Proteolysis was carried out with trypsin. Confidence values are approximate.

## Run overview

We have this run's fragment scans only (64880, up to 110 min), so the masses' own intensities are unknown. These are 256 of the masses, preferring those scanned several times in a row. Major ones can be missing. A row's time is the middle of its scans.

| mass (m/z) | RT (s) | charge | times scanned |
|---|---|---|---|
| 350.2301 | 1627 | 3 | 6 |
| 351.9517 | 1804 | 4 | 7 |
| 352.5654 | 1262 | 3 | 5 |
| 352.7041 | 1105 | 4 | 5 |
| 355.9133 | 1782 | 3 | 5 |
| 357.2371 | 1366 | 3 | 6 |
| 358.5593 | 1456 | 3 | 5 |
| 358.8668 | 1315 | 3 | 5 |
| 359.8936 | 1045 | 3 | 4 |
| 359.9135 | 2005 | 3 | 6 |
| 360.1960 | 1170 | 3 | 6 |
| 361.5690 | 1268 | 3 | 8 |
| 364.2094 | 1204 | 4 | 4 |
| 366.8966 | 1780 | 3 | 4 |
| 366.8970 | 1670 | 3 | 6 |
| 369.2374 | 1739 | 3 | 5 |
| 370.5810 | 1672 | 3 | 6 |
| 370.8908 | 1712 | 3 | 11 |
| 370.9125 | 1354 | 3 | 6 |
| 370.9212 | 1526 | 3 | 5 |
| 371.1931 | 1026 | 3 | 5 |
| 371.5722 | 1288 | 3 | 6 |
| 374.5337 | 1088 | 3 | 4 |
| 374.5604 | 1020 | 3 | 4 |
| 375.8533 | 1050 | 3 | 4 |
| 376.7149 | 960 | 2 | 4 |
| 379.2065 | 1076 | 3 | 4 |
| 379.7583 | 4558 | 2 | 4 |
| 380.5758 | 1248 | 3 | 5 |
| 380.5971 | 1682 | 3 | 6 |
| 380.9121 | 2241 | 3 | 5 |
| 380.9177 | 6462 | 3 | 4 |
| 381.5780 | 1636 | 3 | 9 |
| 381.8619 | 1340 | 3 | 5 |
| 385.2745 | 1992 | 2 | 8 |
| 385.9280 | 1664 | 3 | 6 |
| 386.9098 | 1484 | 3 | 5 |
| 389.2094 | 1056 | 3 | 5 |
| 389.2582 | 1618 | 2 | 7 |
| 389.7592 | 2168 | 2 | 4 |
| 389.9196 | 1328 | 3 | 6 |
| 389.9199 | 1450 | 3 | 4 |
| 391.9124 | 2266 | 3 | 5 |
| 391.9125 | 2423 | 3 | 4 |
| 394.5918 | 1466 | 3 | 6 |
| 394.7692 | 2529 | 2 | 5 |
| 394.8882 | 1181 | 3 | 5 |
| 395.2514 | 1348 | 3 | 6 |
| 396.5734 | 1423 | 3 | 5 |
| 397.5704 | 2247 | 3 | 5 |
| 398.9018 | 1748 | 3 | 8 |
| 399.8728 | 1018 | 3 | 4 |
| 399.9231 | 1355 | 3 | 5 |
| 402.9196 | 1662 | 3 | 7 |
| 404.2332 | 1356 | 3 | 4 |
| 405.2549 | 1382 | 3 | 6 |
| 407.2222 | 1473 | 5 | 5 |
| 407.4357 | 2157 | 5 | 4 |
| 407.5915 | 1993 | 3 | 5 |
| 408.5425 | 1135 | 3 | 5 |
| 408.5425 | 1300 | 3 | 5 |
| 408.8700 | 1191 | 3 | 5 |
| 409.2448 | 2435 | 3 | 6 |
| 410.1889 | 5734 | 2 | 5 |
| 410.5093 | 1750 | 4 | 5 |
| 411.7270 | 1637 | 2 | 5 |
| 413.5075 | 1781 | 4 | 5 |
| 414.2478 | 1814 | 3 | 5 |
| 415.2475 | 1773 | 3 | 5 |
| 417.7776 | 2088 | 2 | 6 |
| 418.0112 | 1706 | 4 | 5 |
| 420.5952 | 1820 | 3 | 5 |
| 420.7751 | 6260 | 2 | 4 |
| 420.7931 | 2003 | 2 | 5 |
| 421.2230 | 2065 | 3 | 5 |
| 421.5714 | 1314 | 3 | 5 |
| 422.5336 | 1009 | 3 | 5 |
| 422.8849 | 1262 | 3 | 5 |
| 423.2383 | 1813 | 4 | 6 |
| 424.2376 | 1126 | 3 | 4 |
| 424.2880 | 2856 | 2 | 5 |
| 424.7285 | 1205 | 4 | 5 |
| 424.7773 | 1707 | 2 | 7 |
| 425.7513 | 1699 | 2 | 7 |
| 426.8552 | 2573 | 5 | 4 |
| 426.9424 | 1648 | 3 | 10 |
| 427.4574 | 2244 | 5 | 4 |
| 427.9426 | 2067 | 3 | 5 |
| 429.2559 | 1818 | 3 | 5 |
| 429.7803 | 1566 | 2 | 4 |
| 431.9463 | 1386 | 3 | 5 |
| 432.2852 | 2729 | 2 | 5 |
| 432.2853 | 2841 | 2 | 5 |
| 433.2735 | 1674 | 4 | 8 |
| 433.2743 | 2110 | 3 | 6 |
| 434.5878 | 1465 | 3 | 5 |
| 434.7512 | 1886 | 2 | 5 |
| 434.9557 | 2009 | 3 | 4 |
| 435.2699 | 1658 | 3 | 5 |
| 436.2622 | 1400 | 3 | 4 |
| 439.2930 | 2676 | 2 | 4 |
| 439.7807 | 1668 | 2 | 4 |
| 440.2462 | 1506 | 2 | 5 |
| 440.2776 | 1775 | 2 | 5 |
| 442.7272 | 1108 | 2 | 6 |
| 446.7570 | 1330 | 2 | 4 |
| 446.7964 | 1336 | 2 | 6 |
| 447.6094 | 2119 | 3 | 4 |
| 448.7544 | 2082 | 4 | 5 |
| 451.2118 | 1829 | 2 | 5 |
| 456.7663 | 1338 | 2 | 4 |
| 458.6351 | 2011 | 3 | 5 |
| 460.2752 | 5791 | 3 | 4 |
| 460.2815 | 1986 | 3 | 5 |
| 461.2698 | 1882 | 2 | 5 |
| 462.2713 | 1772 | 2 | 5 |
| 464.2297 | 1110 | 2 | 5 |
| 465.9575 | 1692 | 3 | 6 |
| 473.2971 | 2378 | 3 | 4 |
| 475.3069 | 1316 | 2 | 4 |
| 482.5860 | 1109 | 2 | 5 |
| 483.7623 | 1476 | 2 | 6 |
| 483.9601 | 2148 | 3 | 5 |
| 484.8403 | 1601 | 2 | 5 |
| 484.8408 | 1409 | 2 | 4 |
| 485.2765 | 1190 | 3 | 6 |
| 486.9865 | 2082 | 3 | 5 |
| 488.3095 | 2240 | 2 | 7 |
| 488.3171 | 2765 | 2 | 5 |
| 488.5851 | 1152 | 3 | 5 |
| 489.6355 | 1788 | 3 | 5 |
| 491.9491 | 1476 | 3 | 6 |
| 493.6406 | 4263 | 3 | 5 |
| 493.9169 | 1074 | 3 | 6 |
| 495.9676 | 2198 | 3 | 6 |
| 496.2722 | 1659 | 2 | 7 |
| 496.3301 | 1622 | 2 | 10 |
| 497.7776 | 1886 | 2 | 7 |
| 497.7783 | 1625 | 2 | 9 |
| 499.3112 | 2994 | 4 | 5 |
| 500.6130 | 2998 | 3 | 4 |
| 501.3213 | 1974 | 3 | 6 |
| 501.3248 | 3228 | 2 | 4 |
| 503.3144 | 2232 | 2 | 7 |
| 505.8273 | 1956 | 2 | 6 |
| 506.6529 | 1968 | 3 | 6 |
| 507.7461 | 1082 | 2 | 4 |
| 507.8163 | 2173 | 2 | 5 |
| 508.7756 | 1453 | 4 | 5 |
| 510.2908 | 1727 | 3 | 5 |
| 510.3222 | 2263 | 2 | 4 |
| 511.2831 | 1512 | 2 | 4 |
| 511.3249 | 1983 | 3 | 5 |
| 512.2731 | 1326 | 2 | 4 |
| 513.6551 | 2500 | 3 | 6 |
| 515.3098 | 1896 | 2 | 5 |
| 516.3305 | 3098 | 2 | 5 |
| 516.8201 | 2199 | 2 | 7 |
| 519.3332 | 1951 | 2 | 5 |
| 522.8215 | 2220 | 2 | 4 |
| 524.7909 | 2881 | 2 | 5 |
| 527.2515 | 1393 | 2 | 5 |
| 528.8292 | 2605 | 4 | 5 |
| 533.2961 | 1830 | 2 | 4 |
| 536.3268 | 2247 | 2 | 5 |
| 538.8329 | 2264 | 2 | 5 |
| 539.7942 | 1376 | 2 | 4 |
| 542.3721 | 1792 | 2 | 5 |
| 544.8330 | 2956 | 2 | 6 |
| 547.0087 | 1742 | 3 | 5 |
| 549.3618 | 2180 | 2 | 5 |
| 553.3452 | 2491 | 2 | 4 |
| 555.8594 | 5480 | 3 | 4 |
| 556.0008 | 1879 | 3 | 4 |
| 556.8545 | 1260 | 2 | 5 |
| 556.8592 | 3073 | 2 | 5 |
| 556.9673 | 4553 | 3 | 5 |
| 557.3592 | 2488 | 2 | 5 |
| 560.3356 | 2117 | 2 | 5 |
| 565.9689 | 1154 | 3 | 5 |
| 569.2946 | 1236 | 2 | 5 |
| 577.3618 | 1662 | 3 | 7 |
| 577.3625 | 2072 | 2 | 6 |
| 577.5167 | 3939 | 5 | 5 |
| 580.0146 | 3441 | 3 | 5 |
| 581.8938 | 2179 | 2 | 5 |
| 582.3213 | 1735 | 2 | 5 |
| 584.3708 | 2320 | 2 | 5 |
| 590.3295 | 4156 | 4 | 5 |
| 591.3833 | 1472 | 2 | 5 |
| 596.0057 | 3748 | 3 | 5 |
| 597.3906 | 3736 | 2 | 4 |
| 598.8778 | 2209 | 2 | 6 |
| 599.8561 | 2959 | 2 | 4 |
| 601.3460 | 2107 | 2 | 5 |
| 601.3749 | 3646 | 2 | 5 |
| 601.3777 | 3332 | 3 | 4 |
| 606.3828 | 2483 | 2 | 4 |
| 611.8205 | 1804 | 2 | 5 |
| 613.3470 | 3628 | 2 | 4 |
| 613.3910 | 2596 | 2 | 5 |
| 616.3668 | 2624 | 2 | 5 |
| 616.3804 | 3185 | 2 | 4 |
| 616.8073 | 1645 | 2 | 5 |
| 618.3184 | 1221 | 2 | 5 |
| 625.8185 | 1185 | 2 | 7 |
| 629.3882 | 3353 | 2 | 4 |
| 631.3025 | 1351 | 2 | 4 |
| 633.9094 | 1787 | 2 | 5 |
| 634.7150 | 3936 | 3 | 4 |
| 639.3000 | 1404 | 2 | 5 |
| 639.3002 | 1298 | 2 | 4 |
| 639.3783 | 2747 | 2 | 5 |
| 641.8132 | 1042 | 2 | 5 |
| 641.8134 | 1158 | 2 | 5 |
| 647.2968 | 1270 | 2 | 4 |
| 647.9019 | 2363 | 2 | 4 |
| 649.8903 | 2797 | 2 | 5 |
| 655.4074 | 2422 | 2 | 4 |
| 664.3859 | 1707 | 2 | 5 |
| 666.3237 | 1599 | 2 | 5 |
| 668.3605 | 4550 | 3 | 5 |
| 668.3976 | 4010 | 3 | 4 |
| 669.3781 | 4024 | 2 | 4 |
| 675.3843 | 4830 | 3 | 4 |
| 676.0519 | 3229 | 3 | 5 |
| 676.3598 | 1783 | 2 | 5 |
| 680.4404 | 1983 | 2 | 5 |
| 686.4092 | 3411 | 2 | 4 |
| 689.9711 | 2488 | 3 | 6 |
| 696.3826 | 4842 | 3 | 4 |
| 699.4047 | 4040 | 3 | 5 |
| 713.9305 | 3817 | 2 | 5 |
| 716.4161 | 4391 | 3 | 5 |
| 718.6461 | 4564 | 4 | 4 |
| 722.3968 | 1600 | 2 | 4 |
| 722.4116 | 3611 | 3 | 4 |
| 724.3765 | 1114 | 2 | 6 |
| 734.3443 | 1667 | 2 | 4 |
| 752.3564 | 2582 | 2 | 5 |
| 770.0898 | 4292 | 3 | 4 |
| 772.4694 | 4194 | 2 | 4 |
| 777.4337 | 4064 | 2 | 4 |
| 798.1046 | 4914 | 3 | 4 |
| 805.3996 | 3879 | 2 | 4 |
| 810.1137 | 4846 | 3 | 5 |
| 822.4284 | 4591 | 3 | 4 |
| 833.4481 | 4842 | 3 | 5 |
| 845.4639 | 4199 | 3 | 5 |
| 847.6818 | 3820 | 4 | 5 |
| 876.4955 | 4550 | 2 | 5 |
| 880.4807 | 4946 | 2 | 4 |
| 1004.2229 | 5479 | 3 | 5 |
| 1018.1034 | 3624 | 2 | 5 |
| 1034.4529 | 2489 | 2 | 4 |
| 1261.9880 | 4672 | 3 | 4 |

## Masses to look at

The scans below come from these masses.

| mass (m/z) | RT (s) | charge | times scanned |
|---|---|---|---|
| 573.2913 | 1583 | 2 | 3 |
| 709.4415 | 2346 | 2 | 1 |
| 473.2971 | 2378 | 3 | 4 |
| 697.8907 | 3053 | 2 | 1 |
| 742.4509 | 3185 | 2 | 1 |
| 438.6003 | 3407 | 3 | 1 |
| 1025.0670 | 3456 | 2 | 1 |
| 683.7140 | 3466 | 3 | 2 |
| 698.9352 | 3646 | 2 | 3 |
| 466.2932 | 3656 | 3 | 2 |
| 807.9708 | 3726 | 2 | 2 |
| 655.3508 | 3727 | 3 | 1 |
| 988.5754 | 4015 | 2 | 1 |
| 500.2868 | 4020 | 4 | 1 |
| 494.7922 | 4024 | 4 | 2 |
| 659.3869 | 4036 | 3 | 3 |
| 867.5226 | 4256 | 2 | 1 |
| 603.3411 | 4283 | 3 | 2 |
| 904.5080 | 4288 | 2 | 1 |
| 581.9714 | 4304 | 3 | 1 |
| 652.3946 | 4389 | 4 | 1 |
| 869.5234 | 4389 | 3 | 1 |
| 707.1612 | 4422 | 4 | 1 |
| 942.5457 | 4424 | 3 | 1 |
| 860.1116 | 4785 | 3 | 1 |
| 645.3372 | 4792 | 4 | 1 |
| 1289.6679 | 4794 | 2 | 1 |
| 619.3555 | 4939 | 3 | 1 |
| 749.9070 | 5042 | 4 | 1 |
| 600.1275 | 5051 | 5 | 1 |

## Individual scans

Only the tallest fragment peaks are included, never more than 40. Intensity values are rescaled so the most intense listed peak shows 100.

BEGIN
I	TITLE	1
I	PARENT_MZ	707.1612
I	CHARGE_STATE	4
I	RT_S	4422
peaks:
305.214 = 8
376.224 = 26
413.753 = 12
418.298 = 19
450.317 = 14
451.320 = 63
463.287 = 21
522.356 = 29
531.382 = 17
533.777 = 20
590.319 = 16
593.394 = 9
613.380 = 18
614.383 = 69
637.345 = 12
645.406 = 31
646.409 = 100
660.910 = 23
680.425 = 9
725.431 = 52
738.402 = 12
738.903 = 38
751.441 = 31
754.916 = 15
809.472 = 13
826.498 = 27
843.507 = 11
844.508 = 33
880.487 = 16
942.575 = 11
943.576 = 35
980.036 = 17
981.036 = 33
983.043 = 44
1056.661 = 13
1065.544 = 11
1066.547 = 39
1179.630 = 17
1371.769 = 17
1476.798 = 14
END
Interpreted peaks: 305.214 intact tag | 451.320 y1 | 522.356 y2 | 593.394 y3 | 660.910 b7²⁺ | 680.425 y4 | 725.431 b8²⁺ | 809.472 y5
Best hit: (tmtpro)-NIGDALK(tmtpro)EPAQSLAESAAK(tmtpro)
Confidence: very likely, 90%
Runners-up: none close
Looks chimeric with: (tmtpro)-LLDPTVIGEEHYK(tmtpro) (3+), giving 531.382 b2 | 614.383 y2 | 646.409 b3 | 751.441 y3 | 844.508 b5 | 880.487 y4 | 943.576 b6 | 1056.661 b7 | 1066.547 y6 | 1179.630 y7 | 1371.769 b10 | 1476.798 y10

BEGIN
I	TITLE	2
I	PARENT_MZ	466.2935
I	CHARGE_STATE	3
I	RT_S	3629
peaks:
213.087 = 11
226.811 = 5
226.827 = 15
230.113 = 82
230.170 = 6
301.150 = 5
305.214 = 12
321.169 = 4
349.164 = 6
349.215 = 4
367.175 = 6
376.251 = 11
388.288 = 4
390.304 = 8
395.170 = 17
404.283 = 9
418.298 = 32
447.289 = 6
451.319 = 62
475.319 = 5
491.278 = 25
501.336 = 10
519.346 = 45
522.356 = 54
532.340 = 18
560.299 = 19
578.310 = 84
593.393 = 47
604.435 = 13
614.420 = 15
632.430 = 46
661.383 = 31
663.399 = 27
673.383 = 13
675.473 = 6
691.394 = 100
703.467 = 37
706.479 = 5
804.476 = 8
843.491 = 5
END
Interpreted peaks: 305.214 intact tag | 376.251 b1 | 451.319 y1 | 491.278 b2 | 522.356 y2 | 560.299 b3-H2O | 578.310 b3 | 593.393 y3 | 663.399 a4 | 673.383 b4-H2O | 691.394 b4 | 706.479 y4 | 804.476 b5
Best hit: (tmtpro)-ADSLIAAK(tmtpro)
Confidence: near certain, 99%
Runners-up: none close

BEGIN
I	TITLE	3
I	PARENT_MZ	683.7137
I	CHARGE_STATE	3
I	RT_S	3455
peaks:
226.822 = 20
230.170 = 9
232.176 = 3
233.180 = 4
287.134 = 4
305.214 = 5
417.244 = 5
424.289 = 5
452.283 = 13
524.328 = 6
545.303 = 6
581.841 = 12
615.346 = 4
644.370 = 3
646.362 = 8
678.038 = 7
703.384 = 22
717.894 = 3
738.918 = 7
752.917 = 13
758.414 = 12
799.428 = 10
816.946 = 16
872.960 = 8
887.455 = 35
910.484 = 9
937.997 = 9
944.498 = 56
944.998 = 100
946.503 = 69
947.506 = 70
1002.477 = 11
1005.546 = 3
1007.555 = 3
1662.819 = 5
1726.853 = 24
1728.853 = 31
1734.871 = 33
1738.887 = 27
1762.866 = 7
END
Interpreted peaks: 287.134 y2-NH3 | 305.214 intact tag | 417.244 y3 | 424.289 a1 | 452.283 b1 | 524.328 b3²⁺ | 545.303 y4 | 581.841 b4²⁺ | 615.346 b2 | 644.370 y5 | 646.362 b5²⁺ | 678.038 p-NH3³⁺ | 703.384 b6²⁺ | 717.894 y9²⁺ | 752.917 b7²⁺ | 758.414 y6 | 799.428 y10²⁺ | 816.946 b8²⁺ | 887.455 y7 | 1002.477 y8
Best hit: (tmtpro)-FYK(tmtpro)DENVQLER
Confidence: near certain, 99%
Runners-up: none close

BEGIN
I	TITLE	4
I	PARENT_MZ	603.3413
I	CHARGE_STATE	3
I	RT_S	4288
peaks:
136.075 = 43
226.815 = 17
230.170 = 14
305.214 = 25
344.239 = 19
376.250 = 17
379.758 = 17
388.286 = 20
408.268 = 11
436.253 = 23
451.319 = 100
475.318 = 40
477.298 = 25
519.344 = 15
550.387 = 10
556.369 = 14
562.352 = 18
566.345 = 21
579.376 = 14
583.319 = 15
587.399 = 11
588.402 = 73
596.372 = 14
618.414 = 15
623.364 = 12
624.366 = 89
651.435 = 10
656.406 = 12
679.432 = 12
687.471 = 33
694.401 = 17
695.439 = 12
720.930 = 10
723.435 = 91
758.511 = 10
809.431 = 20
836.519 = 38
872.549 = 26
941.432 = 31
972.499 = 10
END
Interpreted peaks: 136.075 imm. Y | 305.214 intact tag | 451.319 y1 | 477.298 b2 | 562.352 y2-NH3 | 579.376 y2 | 596.372 a3 | 624.366 b3 | 694.401 y3 | 695.439 a4 | 723.435 b4 | 809.431 y4 | 836.519 b5 | 972.499 y5
Best hit: (tmtpro)-TAFVLYDDQK(tmtpro)
Confidence: near certain, 98%
Runners-up: none close
Looks chimeric with: (tmtpro)-AVLVAGGVEAEK(tmtpro)LDK(tmtpro) (4+), giving 475.318 b2 | 566.345 y2 | 588.402 b3 | 679.432 y3 | 687.471 b4 | 758.511 b5 | 872.549 b7

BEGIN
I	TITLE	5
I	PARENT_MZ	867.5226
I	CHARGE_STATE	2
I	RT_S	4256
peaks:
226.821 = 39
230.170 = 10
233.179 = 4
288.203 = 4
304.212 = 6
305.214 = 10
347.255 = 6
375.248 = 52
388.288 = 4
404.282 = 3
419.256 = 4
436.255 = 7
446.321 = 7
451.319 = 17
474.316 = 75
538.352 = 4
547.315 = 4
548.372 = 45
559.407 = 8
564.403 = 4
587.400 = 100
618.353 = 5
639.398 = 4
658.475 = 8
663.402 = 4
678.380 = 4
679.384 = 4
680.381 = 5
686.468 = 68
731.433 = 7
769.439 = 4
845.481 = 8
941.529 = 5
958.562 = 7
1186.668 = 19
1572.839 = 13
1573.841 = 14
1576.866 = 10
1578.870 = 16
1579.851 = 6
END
Interpreted peaks: 305.214 intact tag | 419.256 b1 | 451.319 y1 | 547.315 b2 | 548.372 y2 | 618.353 b3 | 663.402 y3 | 731.433 b4 | 845.481 b5 | 941.529 b6-NH3 | 958.562 b6 | 1186.668 b8
Best hit: (tmtpro)-NQALNLIDPK(tmtpro)
Confidence: near certain, 99%
Runners-up: none close

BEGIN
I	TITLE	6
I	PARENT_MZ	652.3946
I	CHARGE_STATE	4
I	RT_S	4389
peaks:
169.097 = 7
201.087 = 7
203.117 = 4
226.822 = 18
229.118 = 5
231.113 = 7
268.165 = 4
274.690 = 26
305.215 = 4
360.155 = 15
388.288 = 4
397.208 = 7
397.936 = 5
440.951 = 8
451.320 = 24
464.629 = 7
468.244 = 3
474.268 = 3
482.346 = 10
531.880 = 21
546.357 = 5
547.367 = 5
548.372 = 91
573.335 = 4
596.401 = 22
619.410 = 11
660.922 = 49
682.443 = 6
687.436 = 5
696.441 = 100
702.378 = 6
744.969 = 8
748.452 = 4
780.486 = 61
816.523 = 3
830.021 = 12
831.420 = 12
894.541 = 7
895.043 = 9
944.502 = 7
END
Interpreted peaks: 169.097 internal AP | 201.087 internal EA | 229.118 internal VE | 268.165 internal PAV | 274.690 y2²⁺ | 305.215 intact tag | 397.208 internal PAVE | 451.320 y1 | 468.244 internal PAVEA | 482.346 b3²⁺ | 531.880 b4²⁺ | 548.372 y2 | 596.401 b5²⁺ | 619.410 y3 | 660.922 b6²⁺ | 687.436 b7-H2O²⁺ | 696.441 b7²⁺ | 744.969 b8²⁺ | 748.452 y4 | 780.486 b9²⁺ | 830.021 b10²⁺ | 894.541 b11²⁺ | 895.043 b11²⁺ isotope
Best hit: (tmtpro)-LK(tmtpro)LVEEAPAVEAEAPK(tmtpro)
Confidence: near certain, 99%
Runners-up: none close

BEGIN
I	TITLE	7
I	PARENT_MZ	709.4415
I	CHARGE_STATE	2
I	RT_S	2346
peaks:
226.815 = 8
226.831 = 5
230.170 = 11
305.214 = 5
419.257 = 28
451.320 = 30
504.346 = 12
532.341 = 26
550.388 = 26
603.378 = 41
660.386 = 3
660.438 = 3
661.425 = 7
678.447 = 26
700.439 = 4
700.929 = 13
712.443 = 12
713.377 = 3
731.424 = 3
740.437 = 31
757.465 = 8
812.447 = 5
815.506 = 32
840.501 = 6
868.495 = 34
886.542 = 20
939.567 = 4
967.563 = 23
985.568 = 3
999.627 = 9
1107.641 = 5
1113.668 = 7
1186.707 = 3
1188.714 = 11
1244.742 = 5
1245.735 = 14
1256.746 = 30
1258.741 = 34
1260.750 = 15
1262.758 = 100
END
Interpreted peaks: 305.214 intact tag | 419.257 b1 | 451.320 y1 | 504.346 a2 | 532.341 b2 | 550.388 y2 | 603.378 b3 | 660.438 y3-H2O | 661.425 y3-NH3 | 678.447 y3 | 700.439 p-H2O²⁺ | 700.929 p-NH3²⁺ | 712.443 a4 | 740.437 b4 | 815.506 y4 | 840.501 a5 | 868.495 b5 | 886.542 y5 | 939.567 a6 | 967.563 b6 | 999.627 y6
Best hit: (tmtpro)-NIAHQVK(tmtpro)
Confidence: near certain, 99%
Runners-up: none close

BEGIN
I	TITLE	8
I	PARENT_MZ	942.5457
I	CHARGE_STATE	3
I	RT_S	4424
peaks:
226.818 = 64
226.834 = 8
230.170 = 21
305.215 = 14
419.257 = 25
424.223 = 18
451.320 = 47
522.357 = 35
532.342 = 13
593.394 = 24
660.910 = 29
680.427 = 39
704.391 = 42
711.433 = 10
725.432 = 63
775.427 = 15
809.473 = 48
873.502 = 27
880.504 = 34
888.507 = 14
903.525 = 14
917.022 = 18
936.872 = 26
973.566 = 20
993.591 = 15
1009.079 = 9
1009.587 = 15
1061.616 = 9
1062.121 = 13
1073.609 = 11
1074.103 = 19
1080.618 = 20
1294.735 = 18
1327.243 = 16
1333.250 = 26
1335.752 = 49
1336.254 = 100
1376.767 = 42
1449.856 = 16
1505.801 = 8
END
Same neutral mass as scan 1, in a different charge state and at about the same time. Shared peaks include that scan's b7²⁺, b8²⁺, y1, y2, y3, y4 and y5.
Interpreted peaks: 305.215 intact tag | 419.257 b1 | 451.320 y1 | 522.357 y2 | 532.342 b2 | 593.394 y3 | 660.910 b7²⁺ | 680.427 y4 | 704.391 b4 | 725.432 b8²⁺ | 775.427 b5 | 809.473 y5 | 873.502 b11²⁺ | 880.504 y6 | 888.507 b6 | 917.022 b12²⁺ | 936.872 p-NH3³⁺ | 973.566 b13²⁺ | 993.591 y7 | 1009.079 b14²⁺ | 1009.587 b14²⁺ isotope | 1061.616 y15²⁺ | 1062.121 y15²⁺ isotope | 1073.609 b15²⁺ | 1074.103 b15²⁺ isotope | 1080.618 y8 | 1376.767 y11 | 1449.856 b8 | 1505.801 y12
Best hit: (tmtpro)-NIGDALK(tmtpro)EPAQSLAESAAK(tmtpro)
Confidence: near certain, 99%
Runners-up: none close

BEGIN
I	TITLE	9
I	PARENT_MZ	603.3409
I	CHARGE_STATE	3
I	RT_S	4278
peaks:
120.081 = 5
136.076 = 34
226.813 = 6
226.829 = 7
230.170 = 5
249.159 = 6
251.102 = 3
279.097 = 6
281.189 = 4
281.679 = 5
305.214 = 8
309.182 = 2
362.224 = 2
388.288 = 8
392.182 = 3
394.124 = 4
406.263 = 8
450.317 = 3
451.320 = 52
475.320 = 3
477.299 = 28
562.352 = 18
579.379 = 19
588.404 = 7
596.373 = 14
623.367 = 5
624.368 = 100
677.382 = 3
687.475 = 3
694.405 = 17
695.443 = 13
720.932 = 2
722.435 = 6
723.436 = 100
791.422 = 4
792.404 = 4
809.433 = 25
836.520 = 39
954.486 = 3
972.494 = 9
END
The same precursor as scan 4 and at about the same time. Recurring here: that scan's b3, b4, b5, y1, y2, y3, y4 and y5.
Interpreted peaks: 120.081 imm. F | 136.076 imm. Y | 251.102 internal YD-CO | 279.097 internal YD | 281.679 y2-NH3²⁺ | 305.214 intact tag | 392.182 internal LYD | 394.124 internal YDD | 406.263 b1 | 451.320 y1 | 477.299 b2 | 562.352 y2-NH3 | 579.379 y2 | 596.373 a3 | 624.368 b3 | 677.382 y3-NH3 | 694.405 y3 | 695.443 a4 | 723.436 b4 | 791.422 y4-H2O | 792.404 y4-NH3 | 809.433 y4 | 836.520 b5 | 954.486 y5-H2O | 972.494 y5
Best hit: (tmtpro)-TAFVLYDDQK(tmtpro)
Confidence: near certain, 99%
Runners-up: none close

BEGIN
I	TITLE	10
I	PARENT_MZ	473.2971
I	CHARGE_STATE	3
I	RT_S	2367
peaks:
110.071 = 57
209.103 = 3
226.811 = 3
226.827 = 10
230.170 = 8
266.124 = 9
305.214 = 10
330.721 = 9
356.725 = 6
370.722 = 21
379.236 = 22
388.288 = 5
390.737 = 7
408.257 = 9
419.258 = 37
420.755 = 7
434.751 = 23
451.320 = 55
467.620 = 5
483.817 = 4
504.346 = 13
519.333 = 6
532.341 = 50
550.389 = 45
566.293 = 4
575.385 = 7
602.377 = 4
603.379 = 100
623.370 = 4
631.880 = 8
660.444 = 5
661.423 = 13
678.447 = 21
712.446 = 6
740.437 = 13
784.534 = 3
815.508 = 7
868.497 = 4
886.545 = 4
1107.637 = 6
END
The same neutral mass as scan 7, in a different charge state and at about the same time. The peaks in common include scan 7's b3, b4, b5, y1, y2, y3, y4 and y5.
Interpreted peaks: 110.071 imm. H | 209.103 internal AH | 266.124 internal HQ | 305.214 intact tag | 370.722 b4²⁺ | 408.257 y4²⁺ | 419.258 b1 | 434.751 b5²⁺ | 451.320 y1 | 467.620 p-NH3³⁺ | 504.346 a2 | 532.341 b2 | 550.389 y2 | 575.385 a3 | 603.379 b3 | 661.423 y3-NH3 | 678.447 y3 | 712.446 a4 | 740.437 b4 | 815.508 y4 | 868.497 b5 | 886.545 y5
Best hit: (tmtpro)-NIAHQVK(tmtpro)
Confidence: near certain, 99%
Runners-up: none close

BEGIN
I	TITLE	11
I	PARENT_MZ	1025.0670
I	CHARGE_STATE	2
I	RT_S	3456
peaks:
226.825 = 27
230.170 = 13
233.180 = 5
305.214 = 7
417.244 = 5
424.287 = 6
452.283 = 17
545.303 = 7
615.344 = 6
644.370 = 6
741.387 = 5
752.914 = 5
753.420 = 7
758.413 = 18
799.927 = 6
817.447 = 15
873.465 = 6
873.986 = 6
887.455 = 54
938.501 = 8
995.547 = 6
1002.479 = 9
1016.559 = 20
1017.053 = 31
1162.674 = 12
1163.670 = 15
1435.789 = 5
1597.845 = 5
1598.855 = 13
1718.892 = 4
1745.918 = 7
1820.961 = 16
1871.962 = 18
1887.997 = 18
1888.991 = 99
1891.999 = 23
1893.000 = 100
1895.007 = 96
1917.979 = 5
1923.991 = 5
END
The same neutral mass as scan 3, in a different charge state and at about the same time. Recurring here: that scan's b2, b7²⁺, y3, y4, y5, y6, y7 and y8.
Interpreted peaks: 305.214 intact tag | 417.244 y3 | 424.287 a1 | 452.283 b1 | 545.303 y4 | 615.344 b2 | 644.370 y5 | 741.387 y6-NH3 | 752.914 b7²⁺ | 753.420 b7²⁺ isotope | 758.413 y6 | 887.455 y7 | 1002.479 y8 | 1016.559 p-NH3²⁺ | 1017.053 p-NH3²⁺ isotope | 1162.674 b4 | 1163.670 b4 isotope | 1597.845 y10
Best hit: (tmtpro)-FYK(tmtpro)DENVQLER
Confidence: near certain, 99%
Runners-up: none close

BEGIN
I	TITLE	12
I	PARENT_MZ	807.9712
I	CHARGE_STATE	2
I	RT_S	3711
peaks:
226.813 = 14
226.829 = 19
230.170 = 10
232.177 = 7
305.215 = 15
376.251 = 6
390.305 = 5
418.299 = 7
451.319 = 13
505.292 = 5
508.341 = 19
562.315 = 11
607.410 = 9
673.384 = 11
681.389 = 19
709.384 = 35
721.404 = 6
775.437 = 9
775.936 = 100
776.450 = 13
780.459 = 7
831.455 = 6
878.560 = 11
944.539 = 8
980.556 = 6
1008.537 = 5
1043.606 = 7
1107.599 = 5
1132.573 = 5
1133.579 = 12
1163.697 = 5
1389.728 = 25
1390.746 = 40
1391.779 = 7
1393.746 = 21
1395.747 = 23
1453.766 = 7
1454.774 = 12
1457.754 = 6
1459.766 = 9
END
Interpreted peaks: 305.215 intact tag | 451.319 y1 | 508.341 y2 | 607.410 y3 | 673.384 b4-CH4SO | 831.455 b6-CH4SO | 878.560 y6 | 944.539 b7-CH4SO | 1008.537 b7 | 1043.606 b8-CH4SO | 1107.599 b8 | 1163.697 y9
Best hit: (tmtpro)-M(ox)GLDGTLVGK(tmtpro)
Confidence: very likely, 90%
Runners-up: none close

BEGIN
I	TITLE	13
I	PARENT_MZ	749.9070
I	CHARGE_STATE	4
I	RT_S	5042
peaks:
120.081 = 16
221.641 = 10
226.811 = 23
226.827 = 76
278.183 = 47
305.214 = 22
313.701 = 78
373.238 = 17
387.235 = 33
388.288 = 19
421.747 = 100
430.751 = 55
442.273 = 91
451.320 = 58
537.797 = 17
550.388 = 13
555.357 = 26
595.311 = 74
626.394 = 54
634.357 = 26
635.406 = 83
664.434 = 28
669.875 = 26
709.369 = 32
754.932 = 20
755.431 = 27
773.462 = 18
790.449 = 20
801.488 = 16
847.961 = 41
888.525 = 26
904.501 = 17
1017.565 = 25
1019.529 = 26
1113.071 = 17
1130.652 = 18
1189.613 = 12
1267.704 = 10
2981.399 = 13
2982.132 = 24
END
Interpreted peaks: 120.081 imm. F | 221.641 b1²⁺ | 278.183 b2²⁺ | 305.214 intact tag | 313.701 b3²⁺ | 387.235 b4²⁺ | 421.747 b5-H2O²⁺ | 430.751 b5²⁺ | 442.273 b1 | 451.320 y1 | 537.797 b7²⁺ | 550.388 y2 | 555.357 b2 | 595.311 b8²⁺ | 626.394 b3 | 634.357 y8²⁺ | 664.434 y3 | 669.875 y9²⁺ | 709.369 b10²⁺ | 754.932 y11²⁺ | 755.431 y11²⁺ isotope | 773.462 b4 | 790.449 y12²⁺ | 801.488 y4 | 847.961 y13²⁺ | 888.525 y5 | 904.501 y14²⁺ | 1017.565 y6 | 1019.529 y16²⁺ | 1130.652 y7 | 1189.613 b8 | 1267.704 y8
Best hit: (tmtpro)-HLAFSVDDIDAAVAHLESHNVK(tmtpro)
Confidence: near certain, 99%
Runners-up: none close

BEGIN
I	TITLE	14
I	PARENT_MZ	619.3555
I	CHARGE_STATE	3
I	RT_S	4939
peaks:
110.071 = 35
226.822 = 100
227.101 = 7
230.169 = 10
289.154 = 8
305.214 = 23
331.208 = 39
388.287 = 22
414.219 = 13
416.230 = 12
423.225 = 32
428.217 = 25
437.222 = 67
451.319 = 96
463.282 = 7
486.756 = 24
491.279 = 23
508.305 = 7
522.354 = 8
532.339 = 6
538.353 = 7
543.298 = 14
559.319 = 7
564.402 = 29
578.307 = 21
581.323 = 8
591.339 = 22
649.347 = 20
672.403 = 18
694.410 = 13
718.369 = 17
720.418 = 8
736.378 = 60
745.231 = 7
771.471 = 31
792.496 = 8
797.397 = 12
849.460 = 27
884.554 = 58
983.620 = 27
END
Interpreted peaks: 110.071 imm. H | 305.214 intact tag | 331.208 y3 | 437.222 b6²⁺ | 463.282 b2 | 486.756 b7²⁺ | 543.298 b8²⁺ | 559.319 y5 | 578.307 b3 | 649.347 b4 | 672.403 y6 | 718.369 b5-H2O | 736.378 b5 | 771.471 y7 | 884.554 y8 | 983.620 y9
Best hit: (tmtpro)-GTN(deam)ASHVLVLIDGVR
Confidence: near certain, 99%
Runners-up: none close

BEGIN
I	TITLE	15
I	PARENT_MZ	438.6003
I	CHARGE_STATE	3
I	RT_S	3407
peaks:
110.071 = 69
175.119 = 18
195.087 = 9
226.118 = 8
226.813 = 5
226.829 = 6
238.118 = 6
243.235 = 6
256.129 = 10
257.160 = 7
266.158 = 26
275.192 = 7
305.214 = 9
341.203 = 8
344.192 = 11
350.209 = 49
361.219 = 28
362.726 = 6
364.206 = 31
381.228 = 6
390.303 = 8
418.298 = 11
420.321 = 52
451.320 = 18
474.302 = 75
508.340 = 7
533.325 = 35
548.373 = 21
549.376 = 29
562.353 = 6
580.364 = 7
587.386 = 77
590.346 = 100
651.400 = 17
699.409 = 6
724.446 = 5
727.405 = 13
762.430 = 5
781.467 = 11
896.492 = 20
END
Interpreted peaks: 110.071 imm. H | 175.119 y1 | 195.087 internal GH | 257.160 y2-NH3 | 305.214 intact tag | 344.192 y3-NH3 | 361.219 y3 | 362.726 y6²⁺ | 364.206 b4²⁺ | 390.303 a1 | 418.298 b1 | 474.302 y4 | 533.325 b2 | 562.353 a3 | 587.386 y5 | 590.346 b3 | 699.409 a4 | 724.446 y6 | 727.405 b4 | 781.467 y7 | 896.492 y8
Best hit: (tmtpro)-IDGHLISVR
Confidence: near certain, 99%
Runners-up: none close

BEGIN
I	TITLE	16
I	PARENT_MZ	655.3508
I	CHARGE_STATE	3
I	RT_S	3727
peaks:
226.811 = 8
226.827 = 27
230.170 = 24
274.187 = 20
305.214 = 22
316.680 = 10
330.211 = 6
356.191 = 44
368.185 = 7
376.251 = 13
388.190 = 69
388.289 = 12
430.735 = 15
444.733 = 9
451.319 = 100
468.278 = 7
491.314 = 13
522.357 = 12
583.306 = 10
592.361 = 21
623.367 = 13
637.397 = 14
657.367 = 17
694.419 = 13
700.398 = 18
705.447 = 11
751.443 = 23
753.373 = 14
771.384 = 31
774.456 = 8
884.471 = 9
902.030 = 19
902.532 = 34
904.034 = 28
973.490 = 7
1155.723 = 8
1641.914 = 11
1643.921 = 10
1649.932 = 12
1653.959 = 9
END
Interpreted peaks: 305.214 intact tag | 451.319 y1 | 468.278 b1 | 583.306 b2 | 637.397 y2 | 694.419 y3 | 751.443 y4 | 753.373 b4-H2O | 771.384 b4 | 884.471 b5
Best hit: (tmtpro)-YDSTLNSGAGGWK(tmtpro)
Confidence: near certain, 99%
Runners-up: none close

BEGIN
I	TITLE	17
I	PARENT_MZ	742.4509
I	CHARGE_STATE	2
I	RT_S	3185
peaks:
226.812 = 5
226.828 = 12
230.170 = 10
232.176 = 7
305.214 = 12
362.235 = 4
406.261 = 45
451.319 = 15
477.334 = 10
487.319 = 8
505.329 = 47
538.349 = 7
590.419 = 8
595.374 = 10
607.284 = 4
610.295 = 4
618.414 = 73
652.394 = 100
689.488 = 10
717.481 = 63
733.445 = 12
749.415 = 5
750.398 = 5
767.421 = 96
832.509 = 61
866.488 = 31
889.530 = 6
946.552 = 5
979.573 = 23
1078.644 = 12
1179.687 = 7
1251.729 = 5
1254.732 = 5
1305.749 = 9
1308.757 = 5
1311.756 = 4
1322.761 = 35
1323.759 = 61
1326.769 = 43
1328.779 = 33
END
Interpreted peaks: 305.214 intact tag | 406.261 b1 | 451.319 y1 | 477.334 a2 | 487.319 b2-H2O | 505.329 b2 | 538.349 y2 | 590.419 a3 | 595.374 y3 | 618.414 b3 | 652.394 y4 | 689.488 a4 | 717.481 b4 | 733.445 p-H2O²⁺ | 749.415 y5-H2O | 750.398 y5-NH3 | 767.421 y5 | 832.509 b5 | 866.488 y6 | 889.530 b6 | 946.552 b7 | 979.573 y7 | 1078.644 y8
Best hit: (tmtpro)-TVLVN(deam)GGSK(tmtpro)
Confidence: near certain, 99%
Runners-up: none close

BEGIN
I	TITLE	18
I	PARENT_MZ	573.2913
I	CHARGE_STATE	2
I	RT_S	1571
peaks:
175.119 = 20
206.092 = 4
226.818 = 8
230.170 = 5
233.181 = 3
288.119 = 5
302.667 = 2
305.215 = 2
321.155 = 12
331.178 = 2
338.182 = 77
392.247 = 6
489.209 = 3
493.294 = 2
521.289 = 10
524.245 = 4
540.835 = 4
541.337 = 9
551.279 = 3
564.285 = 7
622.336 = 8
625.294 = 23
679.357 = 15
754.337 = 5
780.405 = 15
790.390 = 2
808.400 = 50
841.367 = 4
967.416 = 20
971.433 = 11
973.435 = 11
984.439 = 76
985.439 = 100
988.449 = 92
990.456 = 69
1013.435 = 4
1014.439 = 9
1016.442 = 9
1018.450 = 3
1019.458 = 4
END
Interpreted peaks: 175.119 y1 | 288.119 internal ETG | 305.215 intact tag | 321.155 y2-NH3 | 338.182 y2 | 392.247 b1 | 493.294 a2 | 521.289 b2 | 524.245 y4 | 564.285 p-H2O²⁺ | 622.336 b3 | 625.294 y5 | 679.357 b4 | 754.337 y6 | 780.405 a5 | 790.390 b5-H2O | 808.400 b5
Best hit: (tmtpro)-SETGEYR
Confidence: near certain, 99%
Runners-up: none close

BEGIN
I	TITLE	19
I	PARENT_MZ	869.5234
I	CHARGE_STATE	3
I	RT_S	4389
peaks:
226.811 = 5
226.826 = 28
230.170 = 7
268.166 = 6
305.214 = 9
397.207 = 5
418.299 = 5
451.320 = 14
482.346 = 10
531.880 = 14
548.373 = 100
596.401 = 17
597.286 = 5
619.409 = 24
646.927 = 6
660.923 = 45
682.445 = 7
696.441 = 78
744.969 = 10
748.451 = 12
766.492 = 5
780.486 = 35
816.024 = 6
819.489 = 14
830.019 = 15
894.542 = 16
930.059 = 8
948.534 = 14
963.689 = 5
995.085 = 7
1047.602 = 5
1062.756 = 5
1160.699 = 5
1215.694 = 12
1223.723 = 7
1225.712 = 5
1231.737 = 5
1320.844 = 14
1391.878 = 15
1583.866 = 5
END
The same neutral mass as scan 6, in a different charge state and at about the same time. Recurring here: scan 6's b8²⁺, b9²⁺, b10²⁺, b11²⁺, y1, y2, y3 and y4.
Interpreted peaks: 268.166 internal PAV | 305.214 intact tag | 397.207 internal PAVE | 418.299 b1 | 451.320 y1 | 482.346 b3²⁺ | 531.880 b4²⁺ | 548.373 y2 | 596.401 b5²⁺ | 597.286 internal PAVEAE | 619.409 y3 | 660.923 b6²⁺ | 696.441 b7²⁺ | 744.969 b8²⁺ | 748.451 y4 | 780.486 b9²⁺ | 819.489 y5 | 830.019 b10²⁺ | 894.542 b11²⁺ | 930.059 b12²⁺ | 948.534 y6 | 963.689 b3 | 1047.602 y7 | 1062.756 b4 | 1215.694 y9 | 1320.844 b6 | 1391.878 b7
Best hit: (tmtpro)-LK(tmtpro)LVEEAPAVEAEAPK(tmtpro)
Confidence: near certain, 99%
Runners-up: none close

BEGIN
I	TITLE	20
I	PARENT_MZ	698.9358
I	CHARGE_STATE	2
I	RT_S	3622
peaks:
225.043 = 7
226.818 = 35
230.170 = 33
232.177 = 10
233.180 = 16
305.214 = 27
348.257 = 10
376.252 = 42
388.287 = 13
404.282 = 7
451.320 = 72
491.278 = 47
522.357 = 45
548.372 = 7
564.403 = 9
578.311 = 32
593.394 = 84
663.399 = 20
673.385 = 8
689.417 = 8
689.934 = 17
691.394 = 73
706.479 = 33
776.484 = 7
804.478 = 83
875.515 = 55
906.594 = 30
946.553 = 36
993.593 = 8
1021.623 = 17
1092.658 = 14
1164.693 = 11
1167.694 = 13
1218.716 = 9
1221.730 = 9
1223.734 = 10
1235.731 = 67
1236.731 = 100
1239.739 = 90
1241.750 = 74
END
The same neutral mass as scan 2, at another charge and at about the same time. Recurring here: that scan's b2, b3, b4, b5, y1, y2, y3 and y4.
Interpreted peaks: 305.214 intact tag | 348.257 a1 | 376.252 b1 | 451.320 y1 | 491.278 b2 | 522.357 y2 | 578.311 b3 | 593.394 y3 | 663.399 a4 | 673.385 b4-H2O | 689.934 p-H2O²⁺ | 691.394 b4 | 706.479 y4 | 776.484 a5 | 804.478 b5 | 875.515 b6 | 906.594 y6 | 946.553 b7 | 1021.623 y7
Best hit: (tmtpro)-ADSLIAAK(tmtpro)
Confidence: near certain, 99%
Runners-up: none close

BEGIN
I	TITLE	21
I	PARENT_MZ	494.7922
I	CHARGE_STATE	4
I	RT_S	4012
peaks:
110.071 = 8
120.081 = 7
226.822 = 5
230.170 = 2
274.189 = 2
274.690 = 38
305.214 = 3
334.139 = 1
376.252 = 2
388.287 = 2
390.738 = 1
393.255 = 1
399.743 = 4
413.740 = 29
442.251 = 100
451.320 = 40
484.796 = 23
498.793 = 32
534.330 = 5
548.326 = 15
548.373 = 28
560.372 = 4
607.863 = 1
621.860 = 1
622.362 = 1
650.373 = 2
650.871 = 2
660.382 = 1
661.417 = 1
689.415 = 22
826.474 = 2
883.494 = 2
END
Interpreted peaks: 110.071 imm. H | 120.081 imm. F | 274.690 y2²⁺ | 305.214 intact tag | 334.139 internal FGE | 376.252 b1 | 413.740 b5²⁺ | 442.251 b6²⁺ | 451.320 y1 | 498.793 b7²⁺ | 548.326 b8²⁺ | 548.373 y2 | 560.372 b3 | 621.860 b9²⁺ | 622.362 b9²⁺ isotope | 650.373 b10²⁺ | 650.871 b10²⁺ isotope | 660.382 y3-NH3 | 661.417 a4 | 689.415 b4 | 826.474 b5 | 883.494 b6
Best hit: (tmtpro)-ALAEHGIVFGEPK(tmtpro)
Confidence: near certain, 99%
Runners-up: none close

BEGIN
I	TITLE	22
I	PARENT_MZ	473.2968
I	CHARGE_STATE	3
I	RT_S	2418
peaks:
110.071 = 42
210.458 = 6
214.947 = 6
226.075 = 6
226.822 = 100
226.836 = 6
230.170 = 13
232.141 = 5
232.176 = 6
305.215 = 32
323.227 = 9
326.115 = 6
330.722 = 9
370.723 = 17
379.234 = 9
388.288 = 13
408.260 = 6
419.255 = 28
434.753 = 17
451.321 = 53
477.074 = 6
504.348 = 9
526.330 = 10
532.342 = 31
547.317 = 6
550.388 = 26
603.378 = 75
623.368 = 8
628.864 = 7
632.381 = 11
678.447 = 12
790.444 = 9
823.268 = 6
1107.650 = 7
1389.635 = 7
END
Same neutral mass as scan 7, in a different charge state. Recurring here: that scan's b1, b2, b3, y1, y2 and y3.
Interpreted peaks: 110.071 imm. H | 305.215 intact tag | 370.723 b4²⁺ | 408.260 y4²⁺ | 419.255 b1 | 434.753 b5²⁺ | 451.321 y1 | 504.348 a2 | 532.342 b2 | 550.388 y2 | 603.378 b3 | 678.447 y3
Best hit: (tmtpro)-NIAHQVK(tmtpro)
Confidence: near certain, 99%
Runners-up: none close

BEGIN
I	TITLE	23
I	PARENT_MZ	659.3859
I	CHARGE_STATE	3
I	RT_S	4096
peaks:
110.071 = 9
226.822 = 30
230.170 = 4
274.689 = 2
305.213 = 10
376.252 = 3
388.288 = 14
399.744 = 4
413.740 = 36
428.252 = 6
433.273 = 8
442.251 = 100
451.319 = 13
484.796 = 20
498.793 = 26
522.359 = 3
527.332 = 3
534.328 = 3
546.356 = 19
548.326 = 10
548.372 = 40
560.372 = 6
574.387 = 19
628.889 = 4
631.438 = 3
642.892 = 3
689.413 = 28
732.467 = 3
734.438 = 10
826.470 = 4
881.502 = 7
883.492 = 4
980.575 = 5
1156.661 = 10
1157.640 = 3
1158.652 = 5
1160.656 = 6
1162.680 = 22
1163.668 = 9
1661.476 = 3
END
Same neutral mass as scan 21, at another charge. The peaks in common include scan 21's b5²⁺, b6, b6²⁺, b7²⁺, b8²⁺, y1, y2 and y2²⁺.
Interpreted peaks: 110.071 imm. H | 274.689 y2²⁺ | 305.213 intact tag | 376.252 b1 | 413.740 b5²⁺ | 442.251 b6²⁺ | 451.319 y1 | 498.793 b7²⁺ | 548.326 b8²⁺ | 548.372 y2 | 560.372 b3 | 689.413 b4 | 734.438 y4 | 826.470 b5 | 881.502 y5 | 883.492 b6 | 980.575 y6
Best hit: (tmtpro)-ALAEHGIVFGEPK(tmtpro)
Confidence: near certain, 99%
Runners-up: none close

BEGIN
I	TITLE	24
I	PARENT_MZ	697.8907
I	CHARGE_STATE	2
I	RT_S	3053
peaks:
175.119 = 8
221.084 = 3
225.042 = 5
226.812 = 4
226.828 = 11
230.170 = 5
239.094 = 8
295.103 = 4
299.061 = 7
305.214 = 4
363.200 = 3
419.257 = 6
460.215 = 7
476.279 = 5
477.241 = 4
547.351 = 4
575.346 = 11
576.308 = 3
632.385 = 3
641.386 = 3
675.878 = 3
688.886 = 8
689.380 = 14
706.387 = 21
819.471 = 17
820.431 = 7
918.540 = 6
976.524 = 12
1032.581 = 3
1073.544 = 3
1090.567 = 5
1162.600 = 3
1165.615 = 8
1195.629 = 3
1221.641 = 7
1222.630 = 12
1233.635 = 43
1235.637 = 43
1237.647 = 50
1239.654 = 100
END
Interpreted peaks: 175.119 y1 | 305.214 intact tag | 363.200 y3 | 419.257 b1 | 460.215 y4-NH3 | 476.279 b2 | 477.241 y4 | 547.351 a3 | 575.346 b3 | 576.308 y5 | 688.886 p-H2O²⁺ | 706.387 b4 | 819.471 b5 | 820.431 y7 | 918.540 b6 | 976.524 y9 | 1032.581 b7
Best hit: (tmtpro)-NGVMIVNTSR
Confidence: near certain, 99%
Runners-up: none close

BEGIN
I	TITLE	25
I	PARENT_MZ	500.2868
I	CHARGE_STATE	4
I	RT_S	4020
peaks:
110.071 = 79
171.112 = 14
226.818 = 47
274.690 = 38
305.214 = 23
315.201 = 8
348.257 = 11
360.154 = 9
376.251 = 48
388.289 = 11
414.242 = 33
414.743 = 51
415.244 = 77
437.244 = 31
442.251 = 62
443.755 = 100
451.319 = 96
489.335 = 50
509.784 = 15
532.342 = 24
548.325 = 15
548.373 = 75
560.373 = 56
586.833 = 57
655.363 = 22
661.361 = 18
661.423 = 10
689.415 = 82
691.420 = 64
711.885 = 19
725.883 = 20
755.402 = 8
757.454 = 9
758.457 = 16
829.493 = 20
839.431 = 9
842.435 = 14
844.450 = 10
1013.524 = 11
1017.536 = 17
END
Compared with scan 21, the neutral mass is about 21.98 Da heavier. Recurring here: scan 21's b1, b3, b4, b6²⁺, b8²⁺, y1, y2 and y2²⁺.
Interpreted peaks: 110.071 imm. H | 171.112 internal GI | 274.690 y2²⁺ | 305.214 intact tag | 348.257 a1 | 376.251 b1 | 437.244 y9³⁺ | 442.251 b6²⁺ | 451.319 y1 | 489.335 b2 | 548.325 b8²⁺ | 548.373 y2 | 560.373 b3 | 586.833 y8²⁺ | 655.363 y9²⁺ | 661.423 a4 | 689.415 b4 | 725.883 b11²⁺ | 755.402 y11²⁺
Best hit: (tmtpro)-ALAEHGIVFGEPK(tmtpro), carrying a sodium ion in place of a proton (+21.982 Da) at an undetermined site
Confidence: very likely, 90%
Runners-up: none close

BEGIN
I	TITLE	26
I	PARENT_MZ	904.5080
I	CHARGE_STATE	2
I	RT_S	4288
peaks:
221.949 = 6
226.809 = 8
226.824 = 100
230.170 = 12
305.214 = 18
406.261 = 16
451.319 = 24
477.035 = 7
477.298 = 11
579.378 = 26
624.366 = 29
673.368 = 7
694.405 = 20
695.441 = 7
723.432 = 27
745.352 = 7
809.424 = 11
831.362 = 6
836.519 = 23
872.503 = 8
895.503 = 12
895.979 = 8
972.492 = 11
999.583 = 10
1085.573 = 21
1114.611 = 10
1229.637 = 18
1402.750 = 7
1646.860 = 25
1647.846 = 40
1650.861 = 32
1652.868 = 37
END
The same neutral mass as scan 9, at another charge and at about the same time. Shared peaks include that scan's b3, b4, b5, y1, y2, y3, y4 and y5.
Interpreted peaks: 305.214 intact tag | 406.261 b1 | 451.319 y1 | 477.298 b2 | 579.378 y2 | 624.366 b3 | 694.405 y3 | 695.441 a4 | 723.432 b4 | 809.424 y4 | 836.519 b5 | 895.503 p-H2O²⁺ | 972.492 y5 | 999.583 b6 | 1085.573 y6 | 1114.611 b7 | 1229.637 b8 | 1402.750 y9
Best hit: (tmtpro)-TAFVLYDDQK(tmtpro)
Confidence: near certain, 99%
Runners-up: none close

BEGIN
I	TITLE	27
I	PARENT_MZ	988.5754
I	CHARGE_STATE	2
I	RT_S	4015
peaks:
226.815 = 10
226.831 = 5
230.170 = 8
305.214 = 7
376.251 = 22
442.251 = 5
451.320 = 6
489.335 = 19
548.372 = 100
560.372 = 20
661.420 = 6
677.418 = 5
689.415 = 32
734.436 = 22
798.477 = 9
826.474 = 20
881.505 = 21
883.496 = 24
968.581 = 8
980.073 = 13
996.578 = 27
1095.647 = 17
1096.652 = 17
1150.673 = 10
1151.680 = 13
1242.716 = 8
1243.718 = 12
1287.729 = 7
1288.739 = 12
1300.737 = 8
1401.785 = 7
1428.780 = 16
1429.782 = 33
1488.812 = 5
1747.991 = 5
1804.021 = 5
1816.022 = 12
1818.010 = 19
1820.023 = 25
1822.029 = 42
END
Same neutral mass as scan 23, at another charge. Recurring here: scan 23's b4, b5, b6, b6²⁺, y1, y2, y4 and y5.
Interpreted peaks: 305.214 intact tag | 376.251 b1 | 442.251 b6²⁺ | 451.320 y1 | 489.335 b2 | 548.372 y2 | 560.372 b3 | 661.420 a4 | 677.418 y3 | 689.415 b4 | 734.436 y4 | 798.477 a5 | 826.474 b5 | 881.505 y5 | 883.496 b6 | 968.581 a7 | 996.578 b7 | 1095.647 b8 | 1096.652 b8 isotope | 1150.673 y8 | 1151.680 y8 isotope | 1242.716 b9 | 1243.718 b9 isotope | 1287.729 y9 | 1428.780 b11
Best hit: (tmtpro)-ALAEHGIVFGEPK(tmtpro)
Confidence: near certain, 99%
Runners-up: none close

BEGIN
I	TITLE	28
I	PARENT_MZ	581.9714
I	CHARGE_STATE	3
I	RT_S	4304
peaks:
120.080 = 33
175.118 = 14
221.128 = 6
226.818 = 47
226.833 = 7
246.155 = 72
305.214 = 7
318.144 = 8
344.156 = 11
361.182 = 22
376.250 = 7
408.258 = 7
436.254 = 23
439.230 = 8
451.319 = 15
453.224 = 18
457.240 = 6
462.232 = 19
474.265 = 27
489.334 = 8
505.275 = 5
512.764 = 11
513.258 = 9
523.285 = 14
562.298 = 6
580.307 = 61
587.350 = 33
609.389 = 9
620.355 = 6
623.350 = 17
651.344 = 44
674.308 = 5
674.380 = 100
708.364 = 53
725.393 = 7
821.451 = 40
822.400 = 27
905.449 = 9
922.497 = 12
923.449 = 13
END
Interpreted peaks: 120.080 imm. F | 175.118 y1 | 246.155 y2 | 305.214 intact tag | 344.156 y3-NH3 | 361.182 y3 | 408.258 a1 | 436.254 b1 | 457.240 y4-NH3 | 474.265 y4 | 505.275 b2-H2O | 523.285 b2 | 562.298 b3-H2O | 580.307 b3 | 587.350 y5 | 623.350 a4 | 651.344 b4 | 674.380 y6 | 708.364 b5 | 821.451 y7 | 822.400 b6 | 905.449 b7-H2O | 922.497 y8 | 923.449 b7
Best hit: (tmtpro)-MSGAGNTFSLIDAR
Confidence: near certain, 99%
Runners-up: none close

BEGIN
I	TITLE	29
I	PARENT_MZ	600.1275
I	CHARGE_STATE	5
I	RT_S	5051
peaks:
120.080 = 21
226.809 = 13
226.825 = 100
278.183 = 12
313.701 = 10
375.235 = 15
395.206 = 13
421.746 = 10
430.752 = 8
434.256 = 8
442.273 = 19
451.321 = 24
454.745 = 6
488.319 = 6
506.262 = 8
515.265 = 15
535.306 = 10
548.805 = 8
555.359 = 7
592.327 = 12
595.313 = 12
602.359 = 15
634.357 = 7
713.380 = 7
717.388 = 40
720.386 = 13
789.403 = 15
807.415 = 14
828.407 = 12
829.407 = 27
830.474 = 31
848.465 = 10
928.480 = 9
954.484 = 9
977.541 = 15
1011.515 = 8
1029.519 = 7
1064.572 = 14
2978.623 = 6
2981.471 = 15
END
The same neutral mass as scan 13, at another charge and at about the same time. The peaks in common include scan 13's b1, b2, b2²⁺, b3²⁺, b5²⁺, b8²⁺, y1 and y8²⁺.
Interpreted peaks: 120.080 imm. F | 278.183 b2²⁺ | 313.701 b3²⁺ | 421.746 b5-H2O²⁺ | 430.752 b5²⁺ | 442.273 b1 | 451.321 y1 | 555.359 b2 | 595.313 b8²⁺ | 634.357 y8²⁺
Best hit: (tmtpro)-HLAFSVDDIDAAVAHLESHNVK(tmtpro)
Confidence: very likely, 90%
Runners-up: none close

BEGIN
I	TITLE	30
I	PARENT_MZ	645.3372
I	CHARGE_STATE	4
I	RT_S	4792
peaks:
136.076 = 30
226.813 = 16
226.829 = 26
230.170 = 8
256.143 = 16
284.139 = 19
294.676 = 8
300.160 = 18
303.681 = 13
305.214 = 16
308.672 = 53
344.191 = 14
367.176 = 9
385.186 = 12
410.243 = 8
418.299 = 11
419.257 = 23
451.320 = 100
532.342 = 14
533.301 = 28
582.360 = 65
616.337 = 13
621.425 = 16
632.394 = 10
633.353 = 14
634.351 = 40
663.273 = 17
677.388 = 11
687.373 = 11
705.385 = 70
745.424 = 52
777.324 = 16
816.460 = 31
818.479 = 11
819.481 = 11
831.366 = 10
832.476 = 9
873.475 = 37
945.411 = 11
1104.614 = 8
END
Interpreted peaks: 136.076 imm. Y | 256.143 internal PW-CO | 284.139 internal PW | 305.214 intact tag | 367.176 internal PWT-H2O | 385.186 internal PWT | 419.257 b1 | 451.320 y1 | 533.301 b2 | 582.360 y2 | 616.337 b3-H2O | 634.351 b3 | 663.273 internal PWTYD | 677.388 a4 | 687.373 b4-H2O | 705.385 b4 | 745.424 y3 | 777.324 internal PWTYDN | 816.460 y4 | 873.475 b6
Best hit: (tmtpro)-NNTAPAPWTYDNIAYMK(tmtpro)
Confidence: near certain, 99%
Runners-up: none close

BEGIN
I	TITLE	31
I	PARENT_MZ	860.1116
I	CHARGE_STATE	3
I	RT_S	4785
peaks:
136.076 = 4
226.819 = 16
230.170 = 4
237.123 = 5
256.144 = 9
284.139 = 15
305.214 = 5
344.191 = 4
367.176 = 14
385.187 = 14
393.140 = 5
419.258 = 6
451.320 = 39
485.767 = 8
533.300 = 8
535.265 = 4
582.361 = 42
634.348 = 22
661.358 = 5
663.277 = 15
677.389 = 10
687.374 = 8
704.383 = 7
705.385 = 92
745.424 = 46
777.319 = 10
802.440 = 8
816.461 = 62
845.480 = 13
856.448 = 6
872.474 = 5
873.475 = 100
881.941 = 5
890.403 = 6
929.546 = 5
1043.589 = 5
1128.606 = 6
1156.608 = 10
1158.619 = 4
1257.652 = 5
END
Same neutral mass as scan 30, in a different charge state and at about the same time. The peaks in common include scan 30's b2, b3, b4, b6, y1, y2, y3 and y4.
Interpreted peaks: 136.076 imm. Y | 256.144 internal PW-CO | 284.139 internal PW | 305.214 intact tag | 367.176 internal PWT-H2O | 385.187 internal PWT | 393.140 internal YDN | 419.258 b1 | 451.320 y1 | 533.300 b2 | 582.361 y2 | 634.348 b3 | 663.277 internal PWTYD | 677.389 a4 | 687.374 b4-H2O | 705.385 b4 | 745.424 y3 | 777.319 internal PWTYDN | 802.440 b5 | 816.461 y4 | 845.480 a6 | 856.448 b6-NH3 | 873.475 b6 | 929.546 y5 | 1043.589 y6 | 1128.606 a8 | 1156.608 b8 | 1158.619 y7 | 1257.652 b9
Best hit: (tmtpro)-NNTAPAPWTYDNIAYMK(tmtpro)
Confidence: near certain, 99%
Runners-up: none close

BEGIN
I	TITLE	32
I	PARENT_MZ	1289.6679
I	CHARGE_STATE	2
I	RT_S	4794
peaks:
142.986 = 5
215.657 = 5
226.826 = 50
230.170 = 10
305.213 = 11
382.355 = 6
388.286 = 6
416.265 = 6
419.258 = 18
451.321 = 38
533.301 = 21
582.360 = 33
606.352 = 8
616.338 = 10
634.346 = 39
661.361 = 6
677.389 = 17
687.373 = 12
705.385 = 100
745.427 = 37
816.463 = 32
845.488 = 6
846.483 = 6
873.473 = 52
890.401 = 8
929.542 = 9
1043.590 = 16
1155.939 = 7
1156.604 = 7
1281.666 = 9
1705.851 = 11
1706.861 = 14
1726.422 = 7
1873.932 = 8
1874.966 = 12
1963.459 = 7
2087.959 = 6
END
Same neutral mass as scan 30, at another charge and at about the same time. Recurring here: scan 30's b2, b3, b4, b6, y1, y2, y3 and y4.
Interpreted peaks: 305.213 intact tag | 419.258 b1 | 451.321 y1 | 533.301 b2 | 582.360 y2 | 606.352 a3 | 616.338 b3-H2O | 634.346 b3 | 677.389 a4 | 687.373 b4-H2O | 705.385 b4 | 745.427 y3 | 816.463 y4 | 873.473 b6 | 929.542 y5 | 1043.590 y6 | 1156.604 b8 | 1705.851 y11 | 1706.861 y11 isotope | 1873.932 y13
Best hit: (tmtpro)-NNTAPAPWTYDNIAYMK(tmtpro)
Confidence: near certain, 99%
Runners-up: none close

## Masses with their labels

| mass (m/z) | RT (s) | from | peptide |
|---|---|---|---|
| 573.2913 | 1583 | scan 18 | (tmtpro)-SETGEYR |
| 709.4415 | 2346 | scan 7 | (tmtpro)-NIAHQVK(tmtpro) |
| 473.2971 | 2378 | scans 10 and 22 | (tmtpro)-NIAHQVK(tmtpro) |
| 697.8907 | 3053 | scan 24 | (tmtpro)-NGVMIVNTSR |
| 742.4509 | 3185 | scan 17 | (tmtpro)-TVLVN(deam)GGSK(tmtpro) |
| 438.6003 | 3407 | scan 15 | (tmtpro)-IDGHLISVR |
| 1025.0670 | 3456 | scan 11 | (tmtpro)-FYK(tmtpro)DENVQLER |
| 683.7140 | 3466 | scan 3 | (tmtpro)-FYK(tmtpro)DENVQLER |
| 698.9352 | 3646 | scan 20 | (tmtpro)-ADSLIAAK(tmtpro) |
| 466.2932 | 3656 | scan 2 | (tmtpro)-ADSLIAAK(tmtpro) |
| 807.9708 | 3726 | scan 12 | (tmtpro)-M(ox)GLDGTLVGK(tmtpro) |
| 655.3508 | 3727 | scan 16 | (tmtpro)-YDSTLNSGAGGWK(tmtpro) |
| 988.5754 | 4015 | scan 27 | (tmtpro)-ALAEHGIVFGEPK(tmtpro) |
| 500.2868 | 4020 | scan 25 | (tmtpro)-ALAEHGIVFGEPK(tmtpro) with a sodium ion in place of a proton (+21.982 Da); the site is not settled |
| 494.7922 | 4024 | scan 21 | (tmtpro)-ALAEHGIVFGEPK(tmtpro) |
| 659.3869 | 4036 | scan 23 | (tmtpro)-ALAEHGIVFGEPK(tmtpro) |
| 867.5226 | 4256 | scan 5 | (tmtpro)-NQALNLIDPK(tmtpro) |
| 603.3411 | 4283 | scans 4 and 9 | (tmtpro)-TAFVLYDDQK(tmtpro) |
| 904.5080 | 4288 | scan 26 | (tmtpro)-TAFVLYDDQK(tmtpro) |
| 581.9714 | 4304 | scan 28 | (tmtpro)-MSGAGNTFSLIDAR |
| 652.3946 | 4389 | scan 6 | (tmtpro)-LK(tmtpro)LVEEAPAVEAEAPK(tmtpro) |
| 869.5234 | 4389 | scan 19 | (tmtpro)-LK(tmtpro)LVEEAPAVEAEAPK(tmtpro) |
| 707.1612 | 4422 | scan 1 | (tmtpro)-NIGDALK(tmtpro)EPAQSLAESAAK(tmtpro) |
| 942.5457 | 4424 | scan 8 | (tmtpro)-NIGDALK(tmtpro)EPAQSLAESAAK(tmtpro) |
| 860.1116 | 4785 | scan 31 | (tmtpro)-NNTAPAPWTYDNIAYMK(tmtpro) |
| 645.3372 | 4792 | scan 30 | (tmtpro)-NNTAPAPWTYDNIAYMK(tmtpro) |
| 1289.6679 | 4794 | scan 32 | (tmtpro)-NNTAPAPWTYDNIAYMK(tmtpro) |
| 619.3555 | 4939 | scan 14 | (tmtpro)-GTN(deam)ASHVLVLIDGVR |
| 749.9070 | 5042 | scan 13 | (tmtpro)-HLAFSVDDIDAAVAHLESHNVK(tmtpro) |
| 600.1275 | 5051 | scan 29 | (tmtpro)-HLAFSVDDIDAAVAHLESHNVK(tmtpro) |